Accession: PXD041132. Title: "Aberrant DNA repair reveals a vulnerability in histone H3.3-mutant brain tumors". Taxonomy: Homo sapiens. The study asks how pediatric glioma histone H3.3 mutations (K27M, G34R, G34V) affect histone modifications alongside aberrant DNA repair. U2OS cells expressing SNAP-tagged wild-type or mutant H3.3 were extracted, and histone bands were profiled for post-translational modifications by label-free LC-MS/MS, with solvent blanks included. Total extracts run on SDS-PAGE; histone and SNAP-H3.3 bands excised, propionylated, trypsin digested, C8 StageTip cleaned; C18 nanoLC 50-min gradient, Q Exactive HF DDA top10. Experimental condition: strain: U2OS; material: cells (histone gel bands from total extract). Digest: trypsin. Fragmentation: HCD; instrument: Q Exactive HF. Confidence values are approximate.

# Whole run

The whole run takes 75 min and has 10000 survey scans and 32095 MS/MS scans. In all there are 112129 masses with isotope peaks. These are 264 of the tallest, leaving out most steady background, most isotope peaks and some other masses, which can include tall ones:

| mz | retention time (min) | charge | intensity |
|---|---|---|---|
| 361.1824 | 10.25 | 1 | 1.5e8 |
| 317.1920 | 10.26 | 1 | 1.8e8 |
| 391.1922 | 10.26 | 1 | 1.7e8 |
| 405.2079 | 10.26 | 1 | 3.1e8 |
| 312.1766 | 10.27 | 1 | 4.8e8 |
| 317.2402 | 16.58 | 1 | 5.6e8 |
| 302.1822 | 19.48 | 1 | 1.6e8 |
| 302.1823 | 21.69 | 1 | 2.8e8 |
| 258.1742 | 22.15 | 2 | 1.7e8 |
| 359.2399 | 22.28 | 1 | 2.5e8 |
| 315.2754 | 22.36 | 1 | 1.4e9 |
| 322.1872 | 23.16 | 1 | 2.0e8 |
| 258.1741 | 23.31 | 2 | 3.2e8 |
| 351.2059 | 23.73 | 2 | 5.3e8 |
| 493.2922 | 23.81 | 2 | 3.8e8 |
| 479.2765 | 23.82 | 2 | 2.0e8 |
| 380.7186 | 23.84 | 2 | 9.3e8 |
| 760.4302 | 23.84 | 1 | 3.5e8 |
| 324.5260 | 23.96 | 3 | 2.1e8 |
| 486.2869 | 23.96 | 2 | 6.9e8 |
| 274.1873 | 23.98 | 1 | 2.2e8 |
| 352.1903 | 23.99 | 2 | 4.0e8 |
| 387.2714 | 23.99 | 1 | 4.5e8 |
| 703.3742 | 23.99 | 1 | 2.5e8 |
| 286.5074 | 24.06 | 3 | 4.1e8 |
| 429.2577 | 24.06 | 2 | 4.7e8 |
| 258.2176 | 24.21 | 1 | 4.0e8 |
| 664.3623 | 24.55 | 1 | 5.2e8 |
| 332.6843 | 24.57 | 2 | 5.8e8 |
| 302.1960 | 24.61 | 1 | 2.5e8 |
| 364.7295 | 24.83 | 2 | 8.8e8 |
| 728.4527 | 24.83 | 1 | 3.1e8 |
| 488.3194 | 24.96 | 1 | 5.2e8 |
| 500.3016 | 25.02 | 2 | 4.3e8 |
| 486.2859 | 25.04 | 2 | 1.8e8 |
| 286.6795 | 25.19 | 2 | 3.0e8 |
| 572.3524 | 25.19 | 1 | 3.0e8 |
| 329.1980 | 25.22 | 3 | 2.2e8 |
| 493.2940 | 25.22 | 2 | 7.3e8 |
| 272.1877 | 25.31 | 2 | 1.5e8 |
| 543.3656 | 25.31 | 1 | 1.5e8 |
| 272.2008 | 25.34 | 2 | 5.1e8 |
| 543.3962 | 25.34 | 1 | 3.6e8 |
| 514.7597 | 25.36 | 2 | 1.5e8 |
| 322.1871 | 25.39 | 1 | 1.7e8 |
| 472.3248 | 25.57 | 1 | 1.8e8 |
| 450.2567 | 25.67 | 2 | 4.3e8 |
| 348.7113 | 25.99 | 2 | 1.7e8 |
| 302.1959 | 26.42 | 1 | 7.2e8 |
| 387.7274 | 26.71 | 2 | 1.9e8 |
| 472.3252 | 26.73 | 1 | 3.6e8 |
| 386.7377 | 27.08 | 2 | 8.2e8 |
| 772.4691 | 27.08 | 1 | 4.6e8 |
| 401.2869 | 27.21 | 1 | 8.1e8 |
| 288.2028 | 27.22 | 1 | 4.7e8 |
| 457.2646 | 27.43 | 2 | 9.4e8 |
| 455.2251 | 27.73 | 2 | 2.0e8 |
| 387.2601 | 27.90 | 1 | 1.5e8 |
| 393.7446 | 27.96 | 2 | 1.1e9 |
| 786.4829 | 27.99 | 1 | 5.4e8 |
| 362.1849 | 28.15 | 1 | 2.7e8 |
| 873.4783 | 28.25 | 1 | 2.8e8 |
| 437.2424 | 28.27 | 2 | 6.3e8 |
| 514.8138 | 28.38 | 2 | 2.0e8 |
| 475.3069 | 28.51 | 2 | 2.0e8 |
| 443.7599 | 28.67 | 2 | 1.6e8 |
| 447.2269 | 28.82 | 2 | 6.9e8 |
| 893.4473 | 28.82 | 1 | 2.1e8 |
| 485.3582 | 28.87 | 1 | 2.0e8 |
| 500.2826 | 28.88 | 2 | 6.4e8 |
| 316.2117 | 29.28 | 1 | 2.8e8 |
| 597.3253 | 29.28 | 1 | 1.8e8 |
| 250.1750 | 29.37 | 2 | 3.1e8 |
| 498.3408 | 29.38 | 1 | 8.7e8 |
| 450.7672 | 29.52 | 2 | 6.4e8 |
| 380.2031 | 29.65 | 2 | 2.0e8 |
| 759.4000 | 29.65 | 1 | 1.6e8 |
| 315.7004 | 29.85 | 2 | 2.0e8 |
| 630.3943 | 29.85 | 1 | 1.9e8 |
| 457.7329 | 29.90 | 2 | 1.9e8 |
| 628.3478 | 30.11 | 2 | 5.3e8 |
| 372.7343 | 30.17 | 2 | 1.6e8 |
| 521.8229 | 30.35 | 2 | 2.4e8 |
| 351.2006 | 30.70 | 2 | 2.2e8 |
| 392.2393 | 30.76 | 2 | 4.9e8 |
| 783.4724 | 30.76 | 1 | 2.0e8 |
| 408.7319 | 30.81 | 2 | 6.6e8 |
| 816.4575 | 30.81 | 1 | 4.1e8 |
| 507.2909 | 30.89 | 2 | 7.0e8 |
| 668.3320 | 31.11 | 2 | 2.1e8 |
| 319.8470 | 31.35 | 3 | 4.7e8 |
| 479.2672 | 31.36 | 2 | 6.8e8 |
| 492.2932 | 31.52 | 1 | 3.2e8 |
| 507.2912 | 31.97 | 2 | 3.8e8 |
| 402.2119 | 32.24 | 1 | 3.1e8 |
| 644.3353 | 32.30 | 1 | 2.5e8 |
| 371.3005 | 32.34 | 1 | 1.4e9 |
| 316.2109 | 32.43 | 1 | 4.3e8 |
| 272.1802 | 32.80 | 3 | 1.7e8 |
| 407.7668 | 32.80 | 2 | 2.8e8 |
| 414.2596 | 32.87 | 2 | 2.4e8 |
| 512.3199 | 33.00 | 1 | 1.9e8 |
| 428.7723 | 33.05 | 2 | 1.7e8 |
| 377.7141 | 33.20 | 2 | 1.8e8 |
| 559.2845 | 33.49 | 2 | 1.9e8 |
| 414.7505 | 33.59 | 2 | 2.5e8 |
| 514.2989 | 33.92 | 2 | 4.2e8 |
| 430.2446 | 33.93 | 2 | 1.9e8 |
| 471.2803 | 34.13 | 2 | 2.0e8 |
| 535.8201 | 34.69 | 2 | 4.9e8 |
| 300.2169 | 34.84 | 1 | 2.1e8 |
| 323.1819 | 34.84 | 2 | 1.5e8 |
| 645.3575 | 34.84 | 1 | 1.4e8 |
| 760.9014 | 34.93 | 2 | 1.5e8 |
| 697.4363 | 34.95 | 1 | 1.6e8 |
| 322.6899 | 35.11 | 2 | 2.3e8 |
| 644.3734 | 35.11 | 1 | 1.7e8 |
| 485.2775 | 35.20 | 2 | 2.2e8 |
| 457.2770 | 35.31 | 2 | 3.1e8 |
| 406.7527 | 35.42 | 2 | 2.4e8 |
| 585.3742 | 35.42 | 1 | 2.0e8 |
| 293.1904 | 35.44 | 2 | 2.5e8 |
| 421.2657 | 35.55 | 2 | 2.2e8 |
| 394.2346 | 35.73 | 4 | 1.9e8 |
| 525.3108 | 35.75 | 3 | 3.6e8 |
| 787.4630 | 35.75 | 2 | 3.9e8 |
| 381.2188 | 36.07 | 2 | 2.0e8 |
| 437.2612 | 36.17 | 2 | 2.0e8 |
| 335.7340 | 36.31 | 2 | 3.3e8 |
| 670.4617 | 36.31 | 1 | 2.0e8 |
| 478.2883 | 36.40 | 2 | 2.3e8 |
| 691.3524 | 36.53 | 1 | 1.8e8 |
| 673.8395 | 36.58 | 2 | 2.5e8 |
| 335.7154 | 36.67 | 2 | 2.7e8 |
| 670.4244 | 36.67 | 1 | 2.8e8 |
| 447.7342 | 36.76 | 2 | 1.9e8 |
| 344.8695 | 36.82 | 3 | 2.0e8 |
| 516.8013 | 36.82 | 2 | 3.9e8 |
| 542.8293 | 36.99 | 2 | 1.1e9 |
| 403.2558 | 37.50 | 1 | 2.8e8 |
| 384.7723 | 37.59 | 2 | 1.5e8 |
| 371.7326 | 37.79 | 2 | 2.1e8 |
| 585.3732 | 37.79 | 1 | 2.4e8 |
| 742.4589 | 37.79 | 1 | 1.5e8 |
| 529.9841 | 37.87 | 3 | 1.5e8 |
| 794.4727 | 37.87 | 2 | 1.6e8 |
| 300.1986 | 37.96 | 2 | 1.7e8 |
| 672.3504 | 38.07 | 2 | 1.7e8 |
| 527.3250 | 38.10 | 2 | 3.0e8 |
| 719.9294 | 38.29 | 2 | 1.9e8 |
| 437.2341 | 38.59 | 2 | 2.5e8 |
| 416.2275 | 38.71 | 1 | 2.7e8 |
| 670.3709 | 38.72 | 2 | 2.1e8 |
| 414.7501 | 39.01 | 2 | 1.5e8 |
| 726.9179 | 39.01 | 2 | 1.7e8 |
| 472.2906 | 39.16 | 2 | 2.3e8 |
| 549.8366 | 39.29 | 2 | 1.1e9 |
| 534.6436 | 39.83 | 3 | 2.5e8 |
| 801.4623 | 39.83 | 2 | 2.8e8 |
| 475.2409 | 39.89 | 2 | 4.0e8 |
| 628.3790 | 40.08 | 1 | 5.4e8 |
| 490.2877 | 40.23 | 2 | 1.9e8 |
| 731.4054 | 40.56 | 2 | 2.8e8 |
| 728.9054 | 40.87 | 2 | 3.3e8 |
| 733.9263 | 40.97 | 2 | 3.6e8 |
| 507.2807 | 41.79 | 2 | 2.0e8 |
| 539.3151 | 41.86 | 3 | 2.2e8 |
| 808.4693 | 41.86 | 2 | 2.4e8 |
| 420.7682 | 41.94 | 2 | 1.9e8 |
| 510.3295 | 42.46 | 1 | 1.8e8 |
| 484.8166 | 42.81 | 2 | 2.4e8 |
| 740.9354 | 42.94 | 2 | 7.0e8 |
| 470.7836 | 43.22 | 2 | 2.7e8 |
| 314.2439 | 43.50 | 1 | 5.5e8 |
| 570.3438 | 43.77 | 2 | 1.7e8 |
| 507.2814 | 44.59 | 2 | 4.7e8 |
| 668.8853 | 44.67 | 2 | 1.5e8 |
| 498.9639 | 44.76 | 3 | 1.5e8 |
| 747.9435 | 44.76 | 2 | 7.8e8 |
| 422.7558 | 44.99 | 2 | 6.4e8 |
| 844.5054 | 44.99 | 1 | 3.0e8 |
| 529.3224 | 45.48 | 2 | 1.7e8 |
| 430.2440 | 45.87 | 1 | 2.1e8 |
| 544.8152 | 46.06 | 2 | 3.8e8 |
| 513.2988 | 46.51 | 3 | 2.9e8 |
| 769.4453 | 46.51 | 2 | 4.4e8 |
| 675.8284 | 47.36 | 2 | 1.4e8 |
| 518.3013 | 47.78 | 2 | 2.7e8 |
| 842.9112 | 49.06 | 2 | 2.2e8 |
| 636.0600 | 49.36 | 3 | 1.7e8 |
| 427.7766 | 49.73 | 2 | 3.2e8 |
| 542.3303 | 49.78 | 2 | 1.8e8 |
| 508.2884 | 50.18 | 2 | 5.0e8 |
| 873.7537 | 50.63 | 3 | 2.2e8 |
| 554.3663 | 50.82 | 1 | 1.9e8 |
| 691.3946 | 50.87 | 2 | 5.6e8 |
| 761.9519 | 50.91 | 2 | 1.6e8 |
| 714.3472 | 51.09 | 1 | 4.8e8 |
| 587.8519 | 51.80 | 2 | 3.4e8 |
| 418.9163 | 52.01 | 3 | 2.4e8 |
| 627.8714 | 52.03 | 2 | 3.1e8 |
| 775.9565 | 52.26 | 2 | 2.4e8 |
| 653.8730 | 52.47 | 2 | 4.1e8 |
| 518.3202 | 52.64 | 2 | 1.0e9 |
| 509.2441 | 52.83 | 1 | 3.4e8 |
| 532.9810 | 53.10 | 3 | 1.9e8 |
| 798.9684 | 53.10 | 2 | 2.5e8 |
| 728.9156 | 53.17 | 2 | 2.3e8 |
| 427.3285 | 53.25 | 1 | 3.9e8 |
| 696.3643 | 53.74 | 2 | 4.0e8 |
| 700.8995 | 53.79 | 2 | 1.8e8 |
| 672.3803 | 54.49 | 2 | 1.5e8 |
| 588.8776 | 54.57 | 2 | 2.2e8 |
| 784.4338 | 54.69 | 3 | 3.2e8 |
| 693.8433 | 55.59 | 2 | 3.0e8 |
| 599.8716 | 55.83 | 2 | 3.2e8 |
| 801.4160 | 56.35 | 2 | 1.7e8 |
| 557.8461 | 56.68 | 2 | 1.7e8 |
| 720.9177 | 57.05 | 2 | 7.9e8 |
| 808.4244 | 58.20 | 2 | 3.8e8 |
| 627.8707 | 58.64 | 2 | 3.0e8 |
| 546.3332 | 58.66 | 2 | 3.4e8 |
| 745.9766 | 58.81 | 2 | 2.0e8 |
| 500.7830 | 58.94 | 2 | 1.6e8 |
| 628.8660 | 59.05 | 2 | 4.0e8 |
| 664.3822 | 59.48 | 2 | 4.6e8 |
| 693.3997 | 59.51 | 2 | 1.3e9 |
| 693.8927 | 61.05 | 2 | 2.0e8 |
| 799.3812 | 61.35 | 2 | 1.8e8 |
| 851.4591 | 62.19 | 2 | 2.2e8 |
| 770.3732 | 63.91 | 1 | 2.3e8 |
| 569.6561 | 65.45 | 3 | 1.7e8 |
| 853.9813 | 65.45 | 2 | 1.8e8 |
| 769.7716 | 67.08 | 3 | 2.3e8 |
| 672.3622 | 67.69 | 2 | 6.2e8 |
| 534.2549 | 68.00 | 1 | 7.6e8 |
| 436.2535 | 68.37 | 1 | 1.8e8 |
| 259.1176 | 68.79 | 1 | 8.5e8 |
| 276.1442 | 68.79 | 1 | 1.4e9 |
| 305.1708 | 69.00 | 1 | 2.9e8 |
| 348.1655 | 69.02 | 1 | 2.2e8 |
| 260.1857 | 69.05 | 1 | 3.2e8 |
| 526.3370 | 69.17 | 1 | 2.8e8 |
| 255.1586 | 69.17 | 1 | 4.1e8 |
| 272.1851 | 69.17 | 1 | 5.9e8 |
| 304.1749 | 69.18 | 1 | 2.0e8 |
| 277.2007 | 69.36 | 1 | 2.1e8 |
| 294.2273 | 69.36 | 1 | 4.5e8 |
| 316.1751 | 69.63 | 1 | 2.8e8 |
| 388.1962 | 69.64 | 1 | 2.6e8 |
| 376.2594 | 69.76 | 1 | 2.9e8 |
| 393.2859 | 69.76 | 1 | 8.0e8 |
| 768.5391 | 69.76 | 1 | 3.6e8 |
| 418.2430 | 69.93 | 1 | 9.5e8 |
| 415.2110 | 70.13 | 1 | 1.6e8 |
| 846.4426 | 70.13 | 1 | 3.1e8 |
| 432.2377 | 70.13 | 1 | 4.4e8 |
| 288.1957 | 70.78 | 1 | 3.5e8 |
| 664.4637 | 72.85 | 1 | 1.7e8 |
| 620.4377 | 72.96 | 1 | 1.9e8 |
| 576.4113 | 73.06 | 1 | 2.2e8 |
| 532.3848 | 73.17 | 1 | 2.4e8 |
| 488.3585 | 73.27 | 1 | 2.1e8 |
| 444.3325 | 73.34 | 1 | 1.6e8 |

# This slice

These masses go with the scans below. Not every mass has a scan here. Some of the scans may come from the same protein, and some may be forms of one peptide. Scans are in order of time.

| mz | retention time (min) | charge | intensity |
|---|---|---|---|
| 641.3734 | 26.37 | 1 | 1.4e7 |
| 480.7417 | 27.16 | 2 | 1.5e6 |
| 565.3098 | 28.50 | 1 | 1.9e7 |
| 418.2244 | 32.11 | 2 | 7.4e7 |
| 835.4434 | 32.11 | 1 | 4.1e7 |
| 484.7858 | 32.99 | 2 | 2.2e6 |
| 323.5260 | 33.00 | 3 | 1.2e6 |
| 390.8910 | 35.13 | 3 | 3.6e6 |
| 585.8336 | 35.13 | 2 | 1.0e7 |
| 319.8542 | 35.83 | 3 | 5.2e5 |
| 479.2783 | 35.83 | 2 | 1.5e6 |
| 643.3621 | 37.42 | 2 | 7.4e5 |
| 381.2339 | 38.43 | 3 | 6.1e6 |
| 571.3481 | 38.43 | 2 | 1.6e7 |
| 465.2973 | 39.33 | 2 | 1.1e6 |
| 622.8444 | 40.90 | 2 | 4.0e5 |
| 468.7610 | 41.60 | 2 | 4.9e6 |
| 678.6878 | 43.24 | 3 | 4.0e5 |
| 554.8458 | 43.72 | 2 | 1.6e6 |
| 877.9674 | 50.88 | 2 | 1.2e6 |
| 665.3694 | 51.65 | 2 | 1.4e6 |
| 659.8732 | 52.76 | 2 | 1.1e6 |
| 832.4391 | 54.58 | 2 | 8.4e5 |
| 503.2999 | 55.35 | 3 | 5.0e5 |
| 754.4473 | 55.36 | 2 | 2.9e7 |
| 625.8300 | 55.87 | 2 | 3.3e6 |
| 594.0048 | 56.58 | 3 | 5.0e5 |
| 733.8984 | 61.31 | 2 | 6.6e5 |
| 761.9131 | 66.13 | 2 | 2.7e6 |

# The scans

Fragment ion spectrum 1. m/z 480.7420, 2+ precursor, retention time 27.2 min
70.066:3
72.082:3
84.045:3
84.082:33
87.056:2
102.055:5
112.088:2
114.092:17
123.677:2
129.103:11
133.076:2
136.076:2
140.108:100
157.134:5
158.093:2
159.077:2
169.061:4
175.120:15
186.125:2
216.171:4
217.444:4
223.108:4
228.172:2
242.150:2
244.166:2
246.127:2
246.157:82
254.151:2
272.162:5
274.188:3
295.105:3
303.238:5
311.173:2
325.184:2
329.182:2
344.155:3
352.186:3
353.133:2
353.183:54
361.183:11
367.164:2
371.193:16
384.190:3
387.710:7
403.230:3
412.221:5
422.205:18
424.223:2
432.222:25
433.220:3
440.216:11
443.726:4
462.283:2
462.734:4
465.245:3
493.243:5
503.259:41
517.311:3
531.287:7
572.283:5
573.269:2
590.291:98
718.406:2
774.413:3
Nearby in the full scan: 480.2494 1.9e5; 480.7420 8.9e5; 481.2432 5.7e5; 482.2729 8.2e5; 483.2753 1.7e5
Peak labels: 175.120 (y1 +R), 246.157 (y2 +A), 361.183 (y3 +D), 432.222 (y4 +A), 503.259 (y5 +A), 590.291 (y6 +S), 774.413 (y7 +K(prop)), 387.710 (y7(2+)), 371.193 (b3 +EGK(prop)), 158.093 (y1-NH3), 344.155 (y3-NH3), 572.283 (y6-H2O), 573.269 (y6-NH3), 169.061 (b2-H2O), 353.183 (b3-H2O), 440.216 (b4-H2O), 102.055 (a1), 159.077 (a2), 242.150 (int GK(prop)), 244.166 (int K(prop)S-CO), 254.151 (int K(prop)S-H2O), 272.162 (int K(prop)S), 311.173 (int GK(prop)S-H2O), 329.182 (int GK(prop)S), 84.045 (imm. E-H2O), 112.088 (imm. R-NH3)
Call: EGK(prop)SAADAR - 0.90
From: Integrin-linked kinase-associated serine/threonine phosphatase 2C (ILKAP, Q9H0C8)

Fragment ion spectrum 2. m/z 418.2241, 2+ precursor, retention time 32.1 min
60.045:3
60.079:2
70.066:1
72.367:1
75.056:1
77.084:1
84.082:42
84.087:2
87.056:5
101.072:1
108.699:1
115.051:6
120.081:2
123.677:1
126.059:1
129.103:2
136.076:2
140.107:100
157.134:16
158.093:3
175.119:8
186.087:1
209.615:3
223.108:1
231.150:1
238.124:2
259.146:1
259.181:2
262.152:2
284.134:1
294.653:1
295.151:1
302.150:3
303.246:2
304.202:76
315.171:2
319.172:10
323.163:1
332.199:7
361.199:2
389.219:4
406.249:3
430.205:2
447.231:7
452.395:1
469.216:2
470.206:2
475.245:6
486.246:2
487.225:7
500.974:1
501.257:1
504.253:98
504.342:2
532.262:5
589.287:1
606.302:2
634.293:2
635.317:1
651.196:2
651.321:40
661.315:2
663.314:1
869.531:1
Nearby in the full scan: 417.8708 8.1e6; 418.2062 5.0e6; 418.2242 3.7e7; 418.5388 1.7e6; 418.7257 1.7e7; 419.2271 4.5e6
Peak labels: 175.119 (y1 +R), 262.152 (y2 +S), 319.172 (y3 +G), 447.231 (y4 +Q), 504.253 (y5 +G), 651.321 (y6 +F), 332.199 (b2 +K(prop)F), 389.219 (b3 +G), 158.093 (y1-NH3), 430.205 (y4-NH3), 486.246 (y5-H2O), 487.225 (y5-NH3), 634.293 (y6-NH3), 315.171 (b2-NH3), 157.134 (a1), 304.202 (a2), 186.087 (int GQ), 60.045 (imm. S), 101.072 (imm. Q), 120.081 (imm. F)
Call: K(prop)FGQGSR - 0.85 or (prop)-KFGQGSR - 0.05
Same sequence; the site is what is uncertain.
From: Small ribosomal subunit protein uS14 (RPS29, P62273)

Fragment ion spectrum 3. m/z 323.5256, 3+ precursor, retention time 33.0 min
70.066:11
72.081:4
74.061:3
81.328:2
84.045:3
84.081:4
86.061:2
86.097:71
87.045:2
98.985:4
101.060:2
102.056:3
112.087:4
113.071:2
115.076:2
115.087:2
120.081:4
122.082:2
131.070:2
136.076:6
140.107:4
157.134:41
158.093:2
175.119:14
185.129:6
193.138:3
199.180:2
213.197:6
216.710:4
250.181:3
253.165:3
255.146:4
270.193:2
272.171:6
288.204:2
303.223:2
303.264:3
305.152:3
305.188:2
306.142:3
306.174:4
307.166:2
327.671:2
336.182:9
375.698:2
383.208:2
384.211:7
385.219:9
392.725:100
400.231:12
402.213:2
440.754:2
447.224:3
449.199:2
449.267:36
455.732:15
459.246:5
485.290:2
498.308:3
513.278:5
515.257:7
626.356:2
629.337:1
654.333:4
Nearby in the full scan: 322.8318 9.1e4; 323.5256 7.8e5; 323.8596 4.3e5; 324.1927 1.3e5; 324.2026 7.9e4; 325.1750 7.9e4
Peak labels: 175.119 (y1 +R), 272.171 (y2 +P), 400.231 (y3 +Q), 515.257 (y4 +D), 336.182 (y5(2+) +R), 392.725 (y6(2+) +L), 449.267 (y7(2+) +L), 185.129 (b2 +AL), 158.093 (y1-NH3), 255.146 (y2-NH3), 383.208 (y3-NH3), 654.333 (y5-NH3), 327.671 (y5-NH3(2+)), 384.211 (y6-NH3(2+)), 440.754 (y7-NH3(2+)), 157.134 (a2), 270.193 (int LR), 385.219 (int LRD), 498.308 (int LLRD), 513.278 (int LRDQ), 70.066 (imm. P), 84.045 (imm. Q-NH3), 86.097 (imm. L/I), 112.087 (imm. R-NH3)
Call: ALLRDQPR - 0.99
From: Ribosomal RNA processing protein 1 homolog A (RRP1, P56182)

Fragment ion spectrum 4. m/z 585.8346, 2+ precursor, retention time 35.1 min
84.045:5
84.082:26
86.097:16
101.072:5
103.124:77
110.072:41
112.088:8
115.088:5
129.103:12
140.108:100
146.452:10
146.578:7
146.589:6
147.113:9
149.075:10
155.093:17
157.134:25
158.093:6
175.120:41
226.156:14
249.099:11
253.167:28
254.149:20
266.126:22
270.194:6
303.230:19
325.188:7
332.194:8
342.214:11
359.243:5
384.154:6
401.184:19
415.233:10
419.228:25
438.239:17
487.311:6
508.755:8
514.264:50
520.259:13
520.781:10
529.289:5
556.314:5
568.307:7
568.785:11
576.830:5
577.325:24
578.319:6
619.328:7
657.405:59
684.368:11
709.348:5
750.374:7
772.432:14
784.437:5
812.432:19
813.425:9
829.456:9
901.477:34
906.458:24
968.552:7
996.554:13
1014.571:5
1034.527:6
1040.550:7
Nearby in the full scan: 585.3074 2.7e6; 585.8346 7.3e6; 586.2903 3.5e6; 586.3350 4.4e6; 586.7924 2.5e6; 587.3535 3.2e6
Peak labels: 175.120 (y1 +R), 359.243 (y2 +K(prop)), 657.405 (y5 +GIQ), 772.432 (y6 +D), 901.477 (y7 +E), 529.289 (y8(2+) +R), 270.194 (b2 +LR), 514.264 (b4 +ED), 684.368 (b6 +GI), 812.432 (b7 +Q), 996.554 (b8 +K(prop)), 158.093 (y1-NH3), 342.214 (y2-NH3), 1040.550 (y8-NH3), 520.781 (y8-NH3(2+)), 253.167 (b2-NH3), 784.437 (a7), 968.552 (a8), 576.830 (prec-H2O(2+)), 577.325 (prec-NH3(2+)), 84.045 (imm. E-H2O), 86.097 (imm. L/I), 101.072 (imm. Q), 112.088 (imm. R-NH3)
Call: LREDGIQK(prop)R - 0.90
From: AH receptor-interacting protein (AIP, O00170)

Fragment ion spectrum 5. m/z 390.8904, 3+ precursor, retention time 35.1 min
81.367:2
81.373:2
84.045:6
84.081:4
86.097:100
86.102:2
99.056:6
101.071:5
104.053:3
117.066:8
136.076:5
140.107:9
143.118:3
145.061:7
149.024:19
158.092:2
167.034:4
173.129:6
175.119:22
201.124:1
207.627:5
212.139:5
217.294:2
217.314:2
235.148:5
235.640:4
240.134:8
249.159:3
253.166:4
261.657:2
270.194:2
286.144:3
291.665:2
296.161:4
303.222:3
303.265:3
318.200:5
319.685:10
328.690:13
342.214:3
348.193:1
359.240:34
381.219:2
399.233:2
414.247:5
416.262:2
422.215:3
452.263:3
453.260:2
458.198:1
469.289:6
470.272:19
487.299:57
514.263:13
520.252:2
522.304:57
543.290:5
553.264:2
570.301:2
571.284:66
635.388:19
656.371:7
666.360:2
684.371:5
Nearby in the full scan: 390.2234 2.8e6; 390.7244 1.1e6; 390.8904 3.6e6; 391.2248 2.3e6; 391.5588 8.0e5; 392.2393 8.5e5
Same neutral mass as scan 4, at another charge and at about the same time. The peaks in common include scan 4's b2, b4, b6, y1 and y2.
Peak labels: 175.119 (y1 +R), 359.240 (y2 +K(prop)), 487.299 (y3 +Q), 270.194 (b2 +LR), 399.233 (b3 +E), 514.263 (b4 +D), 571.284 (b5 +G), 286.144 (b5(2+)), 684.371 (b6 +I), 158.092 (y1-NH3), 342.214 (y2-NH3), 469.289 (y3-H2O), 470.272 (y3-NH3), 235.640 (y3-NH3(2+)), 253.166 (b2-NH3), 666.360 (b6-H2O), 543.290 (a5), 656.371 (a6), 458.198 (int REDG), 84.045 (imm. E-H2O), 86.097 (imm. L/I), 101.071 (imm. Q)
Call: LREDGIQK(prop)R - 0.90
From: AH receptor-interacting protein (AIP, O00170)

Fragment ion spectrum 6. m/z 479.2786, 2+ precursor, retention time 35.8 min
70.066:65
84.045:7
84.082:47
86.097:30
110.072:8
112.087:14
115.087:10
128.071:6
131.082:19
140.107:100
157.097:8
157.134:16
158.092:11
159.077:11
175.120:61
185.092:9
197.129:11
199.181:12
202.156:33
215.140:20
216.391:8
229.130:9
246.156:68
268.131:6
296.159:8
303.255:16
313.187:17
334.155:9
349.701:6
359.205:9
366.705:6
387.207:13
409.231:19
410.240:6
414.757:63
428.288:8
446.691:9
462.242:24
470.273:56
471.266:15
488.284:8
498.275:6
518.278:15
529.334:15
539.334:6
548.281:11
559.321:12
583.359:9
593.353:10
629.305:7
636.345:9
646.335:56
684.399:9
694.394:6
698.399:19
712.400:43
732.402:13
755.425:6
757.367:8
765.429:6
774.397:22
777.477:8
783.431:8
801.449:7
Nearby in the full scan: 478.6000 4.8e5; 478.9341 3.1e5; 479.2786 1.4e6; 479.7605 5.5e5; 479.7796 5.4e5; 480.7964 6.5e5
Peak labels: 175.120 (y1 +R), 246.156 (y2 +A), 488.284 (y4 +LE), 559.321 (y5 +A), 414.757 (y7(2+) +LR), 470.273 (b4), 583.359 (b5 +L), 712.400 (b6 +E), 783.431 (b7 +A), 158.092 (y1-NH3), 229.130 (y2-NH3), 698.399 (y6-NH3), 349.701 (y6-NH3(2+)), 694.394 (b6-H2O), 765.429 (b7-H2O), 215.140 (a2), 84.045 (imm. E-H2O), 86.097 (imm. L/I), 112.087 (imm. R-NH3)
Call: ELRALEAR - 0.99
From: AH receptor-interacting protein (AIP, O00170)

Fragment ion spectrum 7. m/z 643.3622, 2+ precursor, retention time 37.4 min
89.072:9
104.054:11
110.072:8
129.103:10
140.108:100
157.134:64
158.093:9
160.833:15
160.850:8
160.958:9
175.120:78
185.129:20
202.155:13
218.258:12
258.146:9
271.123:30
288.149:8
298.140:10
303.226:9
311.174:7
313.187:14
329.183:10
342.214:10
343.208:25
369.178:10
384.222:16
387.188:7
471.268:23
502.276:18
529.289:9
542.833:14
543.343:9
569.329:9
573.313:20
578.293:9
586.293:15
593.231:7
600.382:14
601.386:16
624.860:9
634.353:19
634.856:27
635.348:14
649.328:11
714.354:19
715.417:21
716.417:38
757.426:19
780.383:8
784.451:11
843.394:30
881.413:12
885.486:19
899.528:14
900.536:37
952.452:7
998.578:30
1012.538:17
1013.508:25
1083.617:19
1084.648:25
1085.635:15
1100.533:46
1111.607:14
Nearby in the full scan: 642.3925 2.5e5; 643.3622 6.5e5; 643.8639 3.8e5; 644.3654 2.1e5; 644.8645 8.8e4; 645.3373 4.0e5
Peak labels: 175.120 (y1 +R), 502.276 (y5), 573.313 (y6 +A), 757.426 (y7 +K(prop)), 885.486 (y8 +Q), 998.578 (y9 +I), 288.149 (b2 +MR), 529.289 (b4 +IQ), 784.451 (b6 +K(prop)A), 1012.538 (b9 +GGN), 1111.607 (b10 +V), 158.093 (y1-NH3), 569.329 (y10-NH3(2+)), 271.123 (b2-NH3), 384.222 (b6-NH3(2+)), 1083.617 (a10), 634.353 (prec-H2O(2+)), 634.856 (prec-NH3(2+)), 313.187 (int K(prop)AG), 104.054 (imm. M)
Call: MRIQK(prop)AGGNVR - 0.90
From: Integrin-linked kinase-associated serine/threonine phosphatase 2C (ILKAP, Q9H0C8)

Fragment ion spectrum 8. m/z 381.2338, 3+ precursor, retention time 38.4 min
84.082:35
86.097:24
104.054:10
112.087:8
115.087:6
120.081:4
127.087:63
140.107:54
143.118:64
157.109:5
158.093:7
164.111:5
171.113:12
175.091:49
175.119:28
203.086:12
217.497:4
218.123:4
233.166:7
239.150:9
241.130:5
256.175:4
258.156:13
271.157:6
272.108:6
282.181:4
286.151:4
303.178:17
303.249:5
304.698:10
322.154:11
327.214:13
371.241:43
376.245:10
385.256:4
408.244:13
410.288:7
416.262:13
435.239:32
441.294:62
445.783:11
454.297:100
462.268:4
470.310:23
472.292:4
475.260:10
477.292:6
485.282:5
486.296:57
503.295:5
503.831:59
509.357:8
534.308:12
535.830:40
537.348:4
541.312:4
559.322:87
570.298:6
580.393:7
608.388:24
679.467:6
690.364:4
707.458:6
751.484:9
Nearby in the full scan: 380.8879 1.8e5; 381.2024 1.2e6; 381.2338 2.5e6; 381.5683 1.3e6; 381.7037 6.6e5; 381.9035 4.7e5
Peak labels: 175.119 (y1 +R), 322.154 (y2 +M(ox)), 435.239 (y3 +L), 218.123 (y3(2+)), 534.308 (y4 +V), 408.244 (y6(2+) +PK(prop)), 486.296 (y7(2+) +R), 535.830 (y8(2+) +V), 171.113 (b2 +AV), 327.214 (b3 +R), 164.111 (b3(2+)), 608.388 (b5 +PK(prop)), 304.698 (b5(2+)), 707.458 (b6 +V), 157.109 (y1-H2O), 158.093 (y1-NH3), 258.156 (y2-CH4SO), 371.241 (y3-CH4SO), 470.310 (y4-CH4SO), 751.484 (y6-CH4SO), 376.245 (y6-CH4SO(2+)), 454.297 (y7-CH4SO(2+)), 503.831 (y8-CH4SO(2+)), 143.118 (a2), 580.393 (a5), 679.467 (a6), 537.348 (int VRPK(prop)), 86.097 (imm. L/I), 104.054 (imm. M), 112.087 (imm. R-NH3)
Call: AVRPK(prop)VLM(ox)R - 0.90
From: Large ribosomal subunit protein eL34 (RPL34, P49207)

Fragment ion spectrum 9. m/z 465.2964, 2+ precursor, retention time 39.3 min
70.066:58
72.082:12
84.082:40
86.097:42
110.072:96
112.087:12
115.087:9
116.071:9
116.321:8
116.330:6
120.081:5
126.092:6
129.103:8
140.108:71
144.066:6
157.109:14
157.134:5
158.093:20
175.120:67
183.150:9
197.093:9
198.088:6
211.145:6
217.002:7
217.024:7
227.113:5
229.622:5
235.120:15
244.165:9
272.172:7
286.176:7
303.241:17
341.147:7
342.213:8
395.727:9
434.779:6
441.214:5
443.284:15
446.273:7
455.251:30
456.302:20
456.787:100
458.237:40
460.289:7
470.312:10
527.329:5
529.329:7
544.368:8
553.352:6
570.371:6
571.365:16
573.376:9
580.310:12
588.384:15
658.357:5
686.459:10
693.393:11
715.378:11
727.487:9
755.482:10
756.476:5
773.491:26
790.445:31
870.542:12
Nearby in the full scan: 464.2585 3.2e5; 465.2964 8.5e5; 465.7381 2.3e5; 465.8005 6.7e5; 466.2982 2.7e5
Peak labels: 175.120 (y1 +R), 460.289 (y3 +TK(prop)), 573.376 (y4 +L), 686.459 (y5 +L), 773.491 (y6 +S), 470.312 (b4), 571.365 (b5 +T), 755.482 (b6 +K(prop)), 157.109 (y1-H2O), 158.093 (y1-NH3), 342.213 (y2-NH3), 227.113 (b2-NH3), 553.352 (b5-H2O), 727.487 (a6), 456.302 (prec-H2O(2+)), 456.787 (prec-NH3(2+)), 86.097 (imm. L/I), 112.087 (imm. R-NH3)
Call: RSLLTK(prop)R - 0.90
From: Steroid receptor RNA activator 1 (SRA1, Q9HD15)

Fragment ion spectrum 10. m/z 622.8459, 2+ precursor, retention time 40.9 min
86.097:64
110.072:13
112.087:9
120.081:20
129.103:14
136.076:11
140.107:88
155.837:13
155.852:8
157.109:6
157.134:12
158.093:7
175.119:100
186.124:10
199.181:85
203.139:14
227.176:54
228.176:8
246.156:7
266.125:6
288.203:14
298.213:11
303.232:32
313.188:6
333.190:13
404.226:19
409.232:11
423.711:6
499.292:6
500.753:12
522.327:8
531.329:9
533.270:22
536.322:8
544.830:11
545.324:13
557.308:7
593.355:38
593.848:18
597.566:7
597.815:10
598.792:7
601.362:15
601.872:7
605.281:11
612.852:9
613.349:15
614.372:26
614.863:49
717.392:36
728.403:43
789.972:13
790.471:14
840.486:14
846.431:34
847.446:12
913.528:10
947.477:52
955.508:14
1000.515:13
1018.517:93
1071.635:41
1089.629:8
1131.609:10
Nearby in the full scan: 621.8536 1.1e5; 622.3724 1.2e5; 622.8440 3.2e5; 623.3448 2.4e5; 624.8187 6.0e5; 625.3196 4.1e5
Peak labels: 175.119 (y1 +R), 246.156 (y2 +A), 333.190 (y3 +S), 404.226 (y4 +A), 533.270 (y5 +E), 717.392 (y6 +K(prop)), 846.431 (y7 +E), 947.477 (y8 +T), 1018.517 (y9 +A), 1131.609 (y10 +L), 227.176 (b2 +LL), 298.213 (b3 +A), 157.109 (y1-H2O), 158.093 (y1-NH3), 1000.515 (y9-H2O), 500.753 (y9-H2O(2+)), 199.181 (a2), 86.097 (imm. L/I), 112.087 (imm. R-NH3)
Call: LLATEK(prop)EASAR - 0.90
From: Induced myeloid leukemia cell differentiation protein Mcl-1 (MCL1, Q07820)

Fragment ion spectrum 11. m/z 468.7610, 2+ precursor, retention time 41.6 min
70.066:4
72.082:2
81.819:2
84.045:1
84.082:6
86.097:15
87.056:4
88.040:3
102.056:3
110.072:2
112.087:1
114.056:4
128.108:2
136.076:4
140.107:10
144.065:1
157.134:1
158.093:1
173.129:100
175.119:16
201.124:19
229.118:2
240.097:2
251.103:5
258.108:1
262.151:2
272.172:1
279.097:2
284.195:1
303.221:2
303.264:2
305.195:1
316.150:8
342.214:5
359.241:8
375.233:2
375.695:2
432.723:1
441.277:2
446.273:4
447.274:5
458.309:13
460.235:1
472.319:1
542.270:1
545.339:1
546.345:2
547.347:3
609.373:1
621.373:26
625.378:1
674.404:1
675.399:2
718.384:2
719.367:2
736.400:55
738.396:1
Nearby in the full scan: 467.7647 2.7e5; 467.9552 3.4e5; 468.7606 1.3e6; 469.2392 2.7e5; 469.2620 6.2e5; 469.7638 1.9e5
Peak labels: 175.119 (y1 +R), 359.241 (y2 +K(prop)), 458.309 (y3 +V), 621.373 (y4 +Y), 736.400 (y5 +D), 201.124 (b2 +SL), 316.150 (b3 +D), 158.093 (y1-NH3), 342.214 (y2-NH3), 718.384 (y5-H2O), 719.367 (y5-NH3), 173.129 (a2), 229.118 (int LD), 251.103 (int DY-CO), 279.097 (int DY), 284.195 (int VK(prop)), 72.082 (imm. V), 86.097 (imm. L/I), 88.040 (imm. D), 112.087 (imm. R-NH3), 136.076 (imm. Y)
Call: SLDYVK(prop)R - 0.90
From: LanC-like protein 2 (LANCL2, Q9NS86)

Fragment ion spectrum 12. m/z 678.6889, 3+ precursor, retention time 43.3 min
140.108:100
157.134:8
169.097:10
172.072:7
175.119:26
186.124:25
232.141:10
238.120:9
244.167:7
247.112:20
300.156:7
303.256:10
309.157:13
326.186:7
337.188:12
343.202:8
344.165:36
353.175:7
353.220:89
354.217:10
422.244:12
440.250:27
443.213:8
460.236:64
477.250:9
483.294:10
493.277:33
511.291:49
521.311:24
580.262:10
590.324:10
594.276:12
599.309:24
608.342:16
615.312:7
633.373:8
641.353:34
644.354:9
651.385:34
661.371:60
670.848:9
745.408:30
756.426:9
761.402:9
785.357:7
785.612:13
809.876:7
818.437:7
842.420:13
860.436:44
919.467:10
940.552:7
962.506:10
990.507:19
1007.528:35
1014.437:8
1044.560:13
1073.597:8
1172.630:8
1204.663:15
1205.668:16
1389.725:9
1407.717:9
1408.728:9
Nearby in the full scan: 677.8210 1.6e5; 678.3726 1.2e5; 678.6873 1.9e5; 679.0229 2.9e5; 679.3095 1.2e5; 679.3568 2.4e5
Peak labels: 175.119 (y1 +R), 232.141 (y2 +G), 460.236 (y4 +PM), 644.354 (y5 +K(prop)), 745.408 (y6 +T), 860.436 (y7 +D), 1044.560 (y8 +K(prop)), 1172.630 (y10 +GA), 761.402 (b6), 919.467 (b8 +TG), 990.507 (b9 +A), 443.213 (y4-NH3), 842.420 (y7-H2O), 962.506 (a9)
Call: YLREQATGAK(prop)DTK(prop)PMGR - 0.90
From: Induced myeloid leukemia cell differentiation protein Mcl-1 (MCL1, Q07820)

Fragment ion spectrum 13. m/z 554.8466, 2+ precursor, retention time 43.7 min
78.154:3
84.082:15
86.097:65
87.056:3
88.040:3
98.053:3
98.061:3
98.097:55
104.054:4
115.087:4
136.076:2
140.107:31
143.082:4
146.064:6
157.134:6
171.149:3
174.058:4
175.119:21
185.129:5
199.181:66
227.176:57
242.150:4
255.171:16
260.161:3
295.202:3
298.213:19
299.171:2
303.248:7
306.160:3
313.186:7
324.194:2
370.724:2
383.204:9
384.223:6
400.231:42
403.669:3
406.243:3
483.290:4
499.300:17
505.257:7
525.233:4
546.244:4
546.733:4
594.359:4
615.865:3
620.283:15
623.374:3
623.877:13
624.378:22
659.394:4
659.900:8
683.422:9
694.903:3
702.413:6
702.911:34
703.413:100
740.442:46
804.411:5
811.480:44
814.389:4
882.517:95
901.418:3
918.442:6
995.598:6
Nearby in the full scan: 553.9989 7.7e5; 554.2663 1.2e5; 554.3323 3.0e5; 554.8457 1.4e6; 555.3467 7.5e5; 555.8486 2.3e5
Peak labels: 175.119 (y1 +R), 400.231 (y3 +PQ), 499.300 (y4 +V), 683.422 (y5 +K(prop)), 740.442 (y6 +G), 370.724 (y6(2+)), 811.480 (y7 +A), 406.243 (y7(2+)), 882.517 (y8 +A), 995.598 (y9 +L), 227.176 (b2 +LL), 298.213 (b3 +A), 383.204 (y3-NH3), 199.181 (a2), 115.087 (int AA-CO), 143.082 (int AA), 157.134 (int LA-CO), 185.129 (int LA), 242.150 (int GK(prop)), 313.186 (int AGK(prop)), 384.223 (int AAGK(prop)), 86.097 (imm. L/I)
Call: LLAAGK(prop)VPQR - 0.90
From: Plectin (PLEC, Q15149)

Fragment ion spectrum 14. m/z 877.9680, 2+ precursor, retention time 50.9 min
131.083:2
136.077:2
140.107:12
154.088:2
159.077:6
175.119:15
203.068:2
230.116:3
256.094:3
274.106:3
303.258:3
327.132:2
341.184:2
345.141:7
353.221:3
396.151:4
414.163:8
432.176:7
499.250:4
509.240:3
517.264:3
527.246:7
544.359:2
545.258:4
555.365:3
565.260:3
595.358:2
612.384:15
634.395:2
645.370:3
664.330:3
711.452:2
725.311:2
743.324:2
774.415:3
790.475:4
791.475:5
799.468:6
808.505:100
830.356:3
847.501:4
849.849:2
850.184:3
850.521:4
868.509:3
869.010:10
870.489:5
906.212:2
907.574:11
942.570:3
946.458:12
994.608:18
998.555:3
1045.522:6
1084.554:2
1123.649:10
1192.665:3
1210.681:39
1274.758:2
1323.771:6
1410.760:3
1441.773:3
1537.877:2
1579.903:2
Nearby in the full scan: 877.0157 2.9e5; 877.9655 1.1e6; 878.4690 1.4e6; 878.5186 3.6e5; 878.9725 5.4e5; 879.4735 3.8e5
Peak labels: 175.119 (y1 +R), 555.365 (y4 +PK(prop)V), 612.384 (y5 +G), 711.452 (y6 +V), 808.505 (y7 +P), 907.574 (y8 +V), 994.608 (y9 +S), 1123.649 (y10 +E), 1210.681 (y11 +S), 1323.771 (y12 +I), 159.077 (b2 +SA), 230.116 (b3 +A), 345.141 (b4 +D), 432.176 (b5 +S), 545.258 (b6 +I), 595.358 (y5-NH3), 791.475 (y7-NH3), 1192.665 (y11-H2O), 327.132 (b4-H2O), 414.163 (b5-H2O), 527.246 (b6-H2O), 743.324 (b8-H2O), 830.356 (b9-H2O), 131.083 (a2), 517.264 (a6), 203.068 (int DS), 256.094 (int ADS-H2O), 274.106 (int ADS), 353.221 (int VPVG), 634.395 (int PVGPK(prop)V)
Call: SAADSISESVPVGPK(prop)VR - 0.90
From: Ubiquitin carboxyl-terminal hydrolase 5 (USP5, P45974)

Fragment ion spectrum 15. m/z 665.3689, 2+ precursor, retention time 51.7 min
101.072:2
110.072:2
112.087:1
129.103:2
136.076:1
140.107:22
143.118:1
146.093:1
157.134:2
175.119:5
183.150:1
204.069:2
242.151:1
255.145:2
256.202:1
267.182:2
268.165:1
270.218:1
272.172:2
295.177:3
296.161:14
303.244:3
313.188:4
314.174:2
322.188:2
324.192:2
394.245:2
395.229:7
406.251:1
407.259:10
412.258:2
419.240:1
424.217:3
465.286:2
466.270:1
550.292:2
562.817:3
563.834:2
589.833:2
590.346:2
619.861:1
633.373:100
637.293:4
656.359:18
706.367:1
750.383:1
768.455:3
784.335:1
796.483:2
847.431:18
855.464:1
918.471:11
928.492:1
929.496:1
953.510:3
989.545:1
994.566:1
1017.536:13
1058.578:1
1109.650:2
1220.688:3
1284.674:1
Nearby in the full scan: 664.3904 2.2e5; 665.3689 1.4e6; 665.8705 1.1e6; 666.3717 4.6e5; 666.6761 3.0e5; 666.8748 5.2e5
Peak labels: 175.119 (y1 +R), 322.188 (y2 +F), 637.293 (y5 +GEE), 750.383 (y6 +L), 847.431 (y7 +P), 424.217 (y7(2+)), 918.471 (y8 +A), 1017.536 (y9 +V), 313.188 (b2 +QK(prop)), 412.258 (b3 +V), 295.177 (b2-H2O), 296.161 (b2-NH3), 394.245 (b3-H2O), 395.229 (b3-NH3), 465.286 (b4-H2O), 466.270 (b4-NH3), 101.072 (a1), 656.359 (prec-H2O(2+)), 268.165 (int VAP), 112.087 (imm. R-NH3)
Call: QK(prop)VAPLGEEFR - 0.90
From: Apolipoprotein A-I (APOA1, P15497, Bos taurus), a common contaminant

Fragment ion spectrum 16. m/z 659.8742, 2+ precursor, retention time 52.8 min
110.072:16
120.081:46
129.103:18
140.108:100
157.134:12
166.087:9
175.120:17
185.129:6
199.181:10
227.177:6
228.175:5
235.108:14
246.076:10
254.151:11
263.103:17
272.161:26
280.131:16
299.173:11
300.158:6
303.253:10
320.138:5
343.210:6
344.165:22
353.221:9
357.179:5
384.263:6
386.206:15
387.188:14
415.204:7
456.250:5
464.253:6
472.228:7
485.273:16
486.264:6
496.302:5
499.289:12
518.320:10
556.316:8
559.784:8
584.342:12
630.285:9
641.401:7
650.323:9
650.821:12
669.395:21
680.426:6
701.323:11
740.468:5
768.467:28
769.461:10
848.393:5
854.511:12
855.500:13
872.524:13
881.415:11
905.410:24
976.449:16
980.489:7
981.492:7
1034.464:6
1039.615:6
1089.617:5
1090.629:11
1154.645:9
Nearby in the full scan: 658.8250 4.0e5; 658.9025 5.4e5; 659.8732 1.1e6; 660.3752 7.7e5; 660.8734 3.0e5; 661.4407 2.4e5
Peak labels: 166.087 (y1 +F), 280.131 (y2 +N), 464.253 (y3 +K(prop)), 185.129 (b2 +LA), 384.263 (b4 +KA), 499.289 (b5 +D), 556.316 (b6 +G), 669.395 (b7 +I), 768.467 (b8 +V), 855.500 (b9 +S), 1039.615 (b10 +K(prop)), 263.103 (y2-NH3), 157.134 (a2), 641.401 (a7), 740.468 (a8), 357.179 (int ADGI), 386.206 (int SK(prop)N), 485.273 (int VSK(prop)N), 120.081 (imm. F)
Call: LAKADGIVSK(prop)NF - 0.90
From: Small ribosomal subunit protein eS21 (RPS21, P63220)

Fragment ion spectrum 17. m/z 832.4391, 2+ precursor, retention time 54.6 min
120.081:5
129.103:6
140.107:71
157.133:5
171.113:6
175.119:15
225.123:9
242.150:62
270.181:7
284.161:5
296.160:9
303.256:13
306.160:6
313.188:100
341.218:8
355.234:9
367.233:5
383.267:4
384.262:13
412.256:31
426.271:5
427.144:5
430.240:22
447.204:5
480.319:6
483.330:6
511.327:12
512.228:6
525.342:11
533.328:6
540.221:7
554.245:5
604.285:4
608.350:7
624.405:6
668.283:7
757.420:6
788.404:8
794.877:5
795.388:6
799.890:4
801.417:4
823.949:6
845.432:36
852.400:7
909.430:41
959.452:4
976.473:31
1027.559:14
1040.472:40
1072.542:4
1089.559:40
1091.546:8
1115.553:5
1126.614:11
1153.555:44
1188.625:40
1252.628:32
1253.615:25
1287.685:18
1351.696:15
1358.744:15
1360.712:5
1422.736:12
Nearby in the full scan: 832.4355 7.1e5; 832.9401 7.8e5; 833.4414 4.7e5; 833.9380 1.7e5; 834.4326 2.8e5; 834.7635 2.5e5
Peak labels: 175.119 (y1 +R), 306.160 (y2 +M), 554.245 (y4 +TM(ox)), 668.283 (y5 +N), 852.400 (y6 +K(prop)), 909.430 (y7 +G), 1040.472 (y8 +M), 1153.555 (y9 +L), 1252.628 (y10 +V), 1351.696 (y11 +V), 1422.736 (y12 +A), 242.150 (b2 +GK(prop)), 313.188 (b3 +A), 412.256 (b4 +V), 511.327 (b5 +V), 624.405 (b6 +L), 1358.744 (b12), 604.285 (y5-CH4SO), 788.404 (y6-CH4SO), 845.432 (y7-CH4SO), 976.473 (y8-CH4SO), 512.228 (y8-NH3(2+)), 1089.559 (y9-CH4SO), 1188.625 (y10-CH4SO), 1287.685 (y11-CH4SO), 225.123 (b2-NH3), 296.160 (b3-NH3), 384.262 (a4), 483.330 (a5), 171.113 (int AV), 270.181 (int AVV), 355.234 (int K(prop)AV), 383.267 (int AVVL)
Call: GK(prop)AVVLMGK(prop)NTM(ox)MR - 0.80 or GK(prop)AVVLMGK(prop)NTMM(ox)R - 0.05
Same sequence; the site is what is uncertain.
From: Large ribosomal subunit protein uL10 (RPLP0, P05388)

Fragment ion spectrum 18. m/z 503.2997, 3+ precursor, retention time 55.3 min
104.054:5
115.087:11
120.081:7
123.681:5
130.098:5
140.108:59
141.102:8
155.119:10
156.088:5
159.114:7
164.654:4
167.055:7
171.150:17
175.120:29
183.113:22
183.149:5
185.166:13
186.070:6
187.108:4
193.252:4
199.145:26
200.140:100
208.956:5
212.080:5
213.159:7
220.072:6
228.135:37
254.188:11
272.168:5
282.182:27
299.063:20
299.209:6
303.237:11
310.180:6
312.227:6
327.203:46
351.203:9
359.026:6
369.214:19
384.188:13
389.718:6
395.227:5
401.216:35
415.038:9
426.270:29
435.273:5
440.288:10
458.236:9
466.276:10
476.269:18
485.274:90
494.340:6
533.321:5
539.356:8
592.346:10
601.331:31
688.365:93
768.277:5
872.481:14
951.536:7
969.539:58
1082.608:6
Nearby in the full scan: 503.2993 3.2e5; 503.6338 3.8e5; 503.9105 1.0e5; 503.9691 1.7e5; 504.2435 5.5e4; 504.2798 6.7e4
Peak labels: 175.120 (y1 +R), 401.216 (y3 +PE), 601.331 (y5 +VT), 688.365 (y6 +S), 872.481 (y7 +K(prop)), 969.539 (y8 +P), 485.274 (y8(2+)), 228.135 (b2 +NL), 327.203 (b3 +V), 426.270 (b4 +V), 539.356 (b5 +I), 384.188 (y3-NH3), 951.536 (y8-H2O), 476.269 (y8-H2O(2+)), 310.180 (b3-NH3), 200.140 (a2), 299.209 (a3), 159.114 (int SV-CO), 171.150 (int VV-CO), 185.166 (int LV-CO), 187.108 (int SV), 199.145 (int VV), 213.159 (int LV), 254.188 (int PK(prop)-CO), 282.182 (int PK(prop)), 312.227 (int LVV), 351.203 (int PK(prop)S-H2O), 369.214 (int PK(prop)S)
Call: NLVVIPK(prop)SVTPER - 0.90
From: Aldo-keto reductase family 1 member B1 (AKR1B1, P15121)

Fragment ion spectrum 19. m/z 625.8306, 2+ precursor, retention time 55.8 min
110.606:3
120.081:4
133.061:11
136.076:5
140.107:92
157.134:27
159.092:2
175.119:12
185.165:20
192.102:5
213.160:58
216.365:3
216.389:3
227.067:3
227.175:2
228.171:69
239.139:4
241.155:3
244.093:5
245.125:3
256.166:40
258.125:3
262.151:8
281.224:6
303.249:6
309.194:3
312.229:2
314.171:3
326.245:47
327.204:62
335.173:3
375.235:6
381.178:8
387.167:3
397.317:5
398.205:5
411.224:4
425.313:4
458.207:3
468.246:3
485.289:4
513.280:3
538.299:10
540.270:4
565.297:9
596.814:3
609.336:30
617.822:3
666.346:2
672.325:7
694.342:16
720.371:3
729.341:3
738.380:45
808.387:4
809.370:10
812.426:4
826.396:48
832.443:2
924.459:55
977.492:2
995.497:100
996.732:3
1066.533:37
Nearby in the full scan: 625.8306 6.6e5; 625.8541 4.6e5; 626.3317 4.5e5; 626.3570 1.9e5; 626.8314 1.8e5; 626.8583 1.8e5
Peak labels: 175.119 (y1 +R), 262.151 (y2 +S), 375.235 (y3 +L), 538.299 (y4 +Y), 609.336 (y5 +A), 738.380 (y6 +E), 924.459 (y7 +W), 995.497 (y8 +A), 1066.533 (y9 +A), 256.166 (b2 +K(prop)A), 327.204 (b3 +A), 513.280 (b4 +W), 245.125 (y2-NH3), 720.371 (y6-H2O), 977.492 (y8-H2O), 239.139 (b2-NH3), 309.194 (b3-H2O), 157.134 (a1), 228.171 (a2), 485.289 (a4), 258.125 (int AW), 387.167 (int AWE), 458.207 (int AAWE), 136.076 (imm. Y), 159.092 (imm. W)
Call: K(prop)AAWEAYLSR - 0.90
From: Uridine 5'-monophosphate synthase (UMPS, P11172)

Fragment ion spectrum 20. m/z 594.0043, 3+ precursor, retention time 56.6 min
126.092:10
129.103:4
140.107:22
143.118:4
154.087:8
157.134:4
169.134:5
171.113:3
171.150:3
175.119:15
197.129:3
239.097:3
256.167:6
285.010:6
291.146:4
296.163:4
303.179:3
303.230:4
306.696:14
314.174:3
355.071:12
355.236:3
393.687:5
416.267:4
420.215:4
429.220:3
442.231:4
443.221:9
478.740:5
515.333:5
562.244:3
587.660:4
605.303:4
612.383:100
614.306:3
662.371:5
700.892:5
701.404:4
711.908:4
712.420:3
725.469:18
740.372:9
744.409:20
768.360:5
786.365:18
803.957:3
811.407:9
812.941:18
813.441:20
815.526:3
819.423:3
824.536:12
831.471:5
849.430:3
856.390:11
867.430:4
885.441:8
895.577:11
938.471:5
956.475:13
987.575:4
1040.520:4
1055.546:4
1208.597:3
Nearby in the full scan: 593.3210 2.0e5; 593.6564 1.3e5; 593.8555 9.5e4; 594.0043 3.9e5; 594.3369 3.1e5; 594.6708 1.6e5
Peak labels: 175.119 (y1 +R), 303.179 (y2 +Q), 416.267 (y3 +L), 515.333 (y4 +V), 612.383 (y5 +P), 306.696 (y5(2+)), 725.469 (y6 +I), 824.536 (y7 +V), 895.577 (y8 +A), 314.174 (b2 +(prop)-KE), 442.231 (b3 +Q), 786.365 (b7), 393.687 (b7(2+)), 885.441 (b8 +V), 443.221 (b8(2+)), 956.475 (b9 +A), 478.740 (b9(2+)), 1055.546 (b10 +V), 296.163 (b2-H2O), 768.360 (b7-H2O), 867.430 (b8-H2O), 938.471 (b9-H2O), 157.134 (a1), 143.118 (int VA-CO), 169.134 (int PV-CO), 171.113 (int VA), 197.129 (int PV)
Call: (prop)-KEQTADGVAVIPVLQR - 0.60 or K(prop)EQTADGVAVIPVLQR - 0.10 or another sequence or form - 0.30
Same sequence; the site is what is uncertain.
From: ADP-sugar pyrophosphatase (NUDT5, Q9UKK9), if the peptide is right

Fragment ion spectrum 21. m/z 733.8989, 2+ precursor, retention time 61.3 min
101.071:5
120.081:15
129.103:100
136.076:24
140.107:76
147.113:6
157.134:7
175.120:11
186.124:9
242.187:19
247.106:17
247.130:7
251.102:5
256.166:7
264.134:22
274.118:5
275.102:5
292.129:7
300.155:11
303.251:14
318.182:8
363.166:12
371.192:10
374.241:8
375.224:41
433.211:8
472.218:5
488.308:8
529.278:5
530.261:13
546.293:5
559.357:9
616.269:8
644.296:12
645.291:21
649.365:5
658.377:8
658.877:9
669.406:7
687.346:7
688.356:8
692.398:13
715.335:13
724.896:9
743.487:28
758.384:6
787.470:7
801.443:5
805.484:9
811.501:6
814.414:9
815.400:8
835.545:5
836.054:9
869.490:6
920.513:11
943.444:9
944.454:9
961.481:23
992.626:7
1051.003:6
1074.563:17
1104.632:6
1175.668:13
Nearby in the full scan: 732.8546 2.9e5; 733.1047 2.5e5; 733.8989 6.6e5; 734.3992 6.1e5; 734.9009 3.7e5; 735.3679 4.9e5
Peak labels: 247.130 (y2 +LD), 375.224 (y3 +K), 488.308 (y4 +I), 692.398 (y6 +GF), 805.484 (y7 +I), 920.513 (y8 +D), 1104.632 (y9 +K(prop)), 1175.668 (y10 +A), 292.129 (b2 +QY), 363.166 (b3 +A), 787.470 (y7-H2O), 274.118 (b2-H2O), 275.102 (b2-NH3), 529.278 (b4-H2O), 530.261 (b4-NH3), 645.291 (b5-NH3), 814.414 (b7-H2O), 815.400 (b7-NH3), 961.481 (b8-H2O), 1074.563 (b9-H2O), 658.377 (b11-H2O(2+)), 101.071 (a1), 264.134 (a2), 724.896 (prec-H2O(2+)), 242.187 (int IK), 256.166 (int AK(prop)), 300.155 (int K(prop)D), 318.182 (int IGF), 371.192 (int AK(prop)D), 433.211 (int DIGF), 120.081 (imm. F), 136.076 (imm. Y), 658.877 (b11-H2O(2+)+i)
Call: QYAK(prop)DIGFIKLD - 0.90
From: Small ribosomal subunit protein uS14 (RPS29, P62273)

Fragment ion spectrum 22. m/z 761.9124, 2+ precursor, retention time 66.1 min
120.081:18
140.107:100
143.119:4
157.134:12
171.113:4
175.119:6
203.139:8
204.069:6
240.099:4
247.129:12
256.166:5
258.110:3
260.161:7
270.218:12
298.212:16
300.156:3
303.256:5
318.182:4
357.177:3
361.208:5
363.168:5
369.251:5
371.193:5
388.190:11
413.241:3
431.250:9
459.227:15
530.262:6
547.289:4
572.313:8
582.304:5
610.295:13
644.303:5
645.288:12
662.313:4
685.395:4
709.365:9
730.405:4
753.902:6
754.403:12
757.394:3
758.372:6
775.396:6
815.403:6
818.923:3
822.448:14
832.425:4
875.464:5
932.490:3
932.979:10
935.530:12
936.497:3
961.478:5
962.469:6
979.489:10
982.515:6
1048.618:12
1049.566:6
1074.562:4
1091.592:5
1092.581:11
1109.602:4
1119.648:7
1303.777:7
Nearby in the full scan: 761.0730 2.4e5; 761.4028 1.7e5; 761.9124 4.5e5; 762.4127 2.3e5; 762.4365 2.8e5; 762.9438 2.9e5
Compared with scan 21, this peptide measures about 56.03 Da heavier. Recurring here: scan 21's b3 and y2. Moved by the same mass: that scan's y3 to 431.250.
Peak labels: 247.129 (y2 +LD), 431.250 (y3 +K(prop)), 363.168 (b3 +QYA), 547.289 (b4 +K(prop)), 662.313 (b5 +D), 775.396 (b6 +I), 832.425 (b7 +G), 979.489 (b8 +F), 1092.581 (b9 +I), 413.241 (y3-H2O), 730.405 (y6-H2O), 572.313 (y9-NH3(2+)), 530.262 (b4-NH3), 644.303 (b5-H2O), 645.288 (b5-NH3), 757.394 (b6-H2O), 758.372 (b6-NH3), 815.403 (b7-NH3), 961.478 (b8-H2O), 962.469 (b8-NH3), 1074.562 (b9-H2O), 318.182 (int IGF), 371.193 (int AK(prop)D), 120.081 (imm. F)
Call: QYAK(prop)DIGFIK(prop)LD - 0.90
From: Small ribosomal subunit protein uS14 (RPS29, P62273)

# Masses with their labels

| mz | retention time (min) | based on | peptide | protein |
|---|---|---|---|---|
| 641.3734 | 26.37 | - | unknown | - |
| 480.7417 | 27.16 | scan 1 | EGK(prop)SAADAR | ILKAP |
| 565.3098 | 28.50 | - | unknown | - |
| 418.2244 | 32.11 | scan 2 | K(prop)FGQGSR (site uncertain) | RPS29 |
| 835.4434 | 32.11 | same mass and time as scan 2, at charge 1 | K(prop)FGQGSR (site uncertain) | RPS29 |
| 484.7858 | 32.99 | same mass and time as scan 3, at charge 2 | ALLRDQPR | RRP1 |
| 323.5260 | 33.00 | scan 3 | ALLRDQPR | RRP1 |
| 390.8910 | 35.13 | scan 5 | LREDGIQK(prop)R | AIP |
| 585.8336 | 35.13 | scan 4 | LREDGIQK(prop)R | AIP |
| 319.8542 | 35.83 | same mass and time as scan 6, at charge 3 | ELRALEAR | AIP |
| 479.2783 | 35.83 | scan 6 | ELRALEAR | AIP |
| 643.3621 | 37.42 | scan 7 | MRIQK(prop)AGGNVR | ILKAP |
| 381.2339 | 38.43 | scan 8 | AVRPK(prop)VLM(ox)R | RPL34 |
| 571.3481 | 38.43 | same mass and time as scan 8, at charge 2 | AVRPK(prop)VLM(ox)R | RPL34 |
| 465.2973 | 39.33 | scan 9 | RSLLTK(prop)R | SRA1 |
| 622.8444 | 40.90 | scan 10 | LLATEK(prop)EASAR | MCL1 |
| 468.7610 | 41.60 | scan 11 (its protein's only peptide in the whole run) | SLDYVK(prop)R | LANCL2 (rests on one peptide) |
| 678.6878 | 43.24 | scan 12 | YLREQATGAK(prop)DTK(prop)PMGR | MCL1 |
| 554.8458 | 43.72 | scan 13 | LLAAGK(prop)VPQR | PLEC |
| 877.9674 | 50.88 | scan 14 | SAADSISESVPVGPK(prop)VR | USP5 |
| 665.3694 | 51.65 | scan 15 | QK(prop)VAPLGEEFR | APOA1 of Bos taurus, a contaminant |
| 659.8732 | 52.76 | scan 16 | LAKADGIVSK(prop)NF | RPS21 |
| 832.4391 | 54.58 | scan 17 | GK(prop)AVVLMGK(prop)NTM(ox)MR (site uncertain) | RPLP0 |
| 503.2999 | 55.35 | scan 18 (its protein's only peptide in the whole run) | NLVVIPK(prop)SVTPER | AKR1B1 (rests on one peptide) |
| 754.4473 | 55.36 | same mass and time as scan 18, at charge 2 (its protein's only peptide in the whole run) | NLVVIPK(prop)SVTPER | AKR1B1 (rests on one peptide) |
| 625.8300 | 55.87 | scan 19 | K(prop)AAWEAYLSR | UMPS |
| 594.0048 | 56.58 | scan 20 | (prop)-KEQTADGVAVIPVLQR (uncertain) | NUDT5, if the peptide is right |
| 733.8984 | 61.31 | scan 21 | QYAK(prop)DIGFIKLD | RPS29 |
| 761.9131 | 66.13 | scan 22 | QYAK(prop)DIGFIK(prop)LD | RPS29 |

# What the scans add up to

- Scans 1 and 7: 2 peptides of Integrin-linked kinase-associated serine/threonine phosphatase 2C (ILKAP, Q9H0C8). These scans cover residues 269-279 and 354-362 of its 392 residues.
- Scans 2, 21 and 22: 2 peptides of Small ribosomal subunit protein uS14 (RPS29, P62273). These scans cover residues 13-19 and 45-56 of its 56 residues.
- Scans 4, 5 and 6: 2 peptides of AH receptor-interacting protein (AIP, O00170). These scans cover residues 8-16 and 305-312 of its 330 residues.
- Scans 10 and 12: 2 peptides of Induced myeloid leukemia cell differentiation protein Mcl-1 (MCL1, Q07820). These scans cover residues 35-45 and 185-201 of its 350 residues.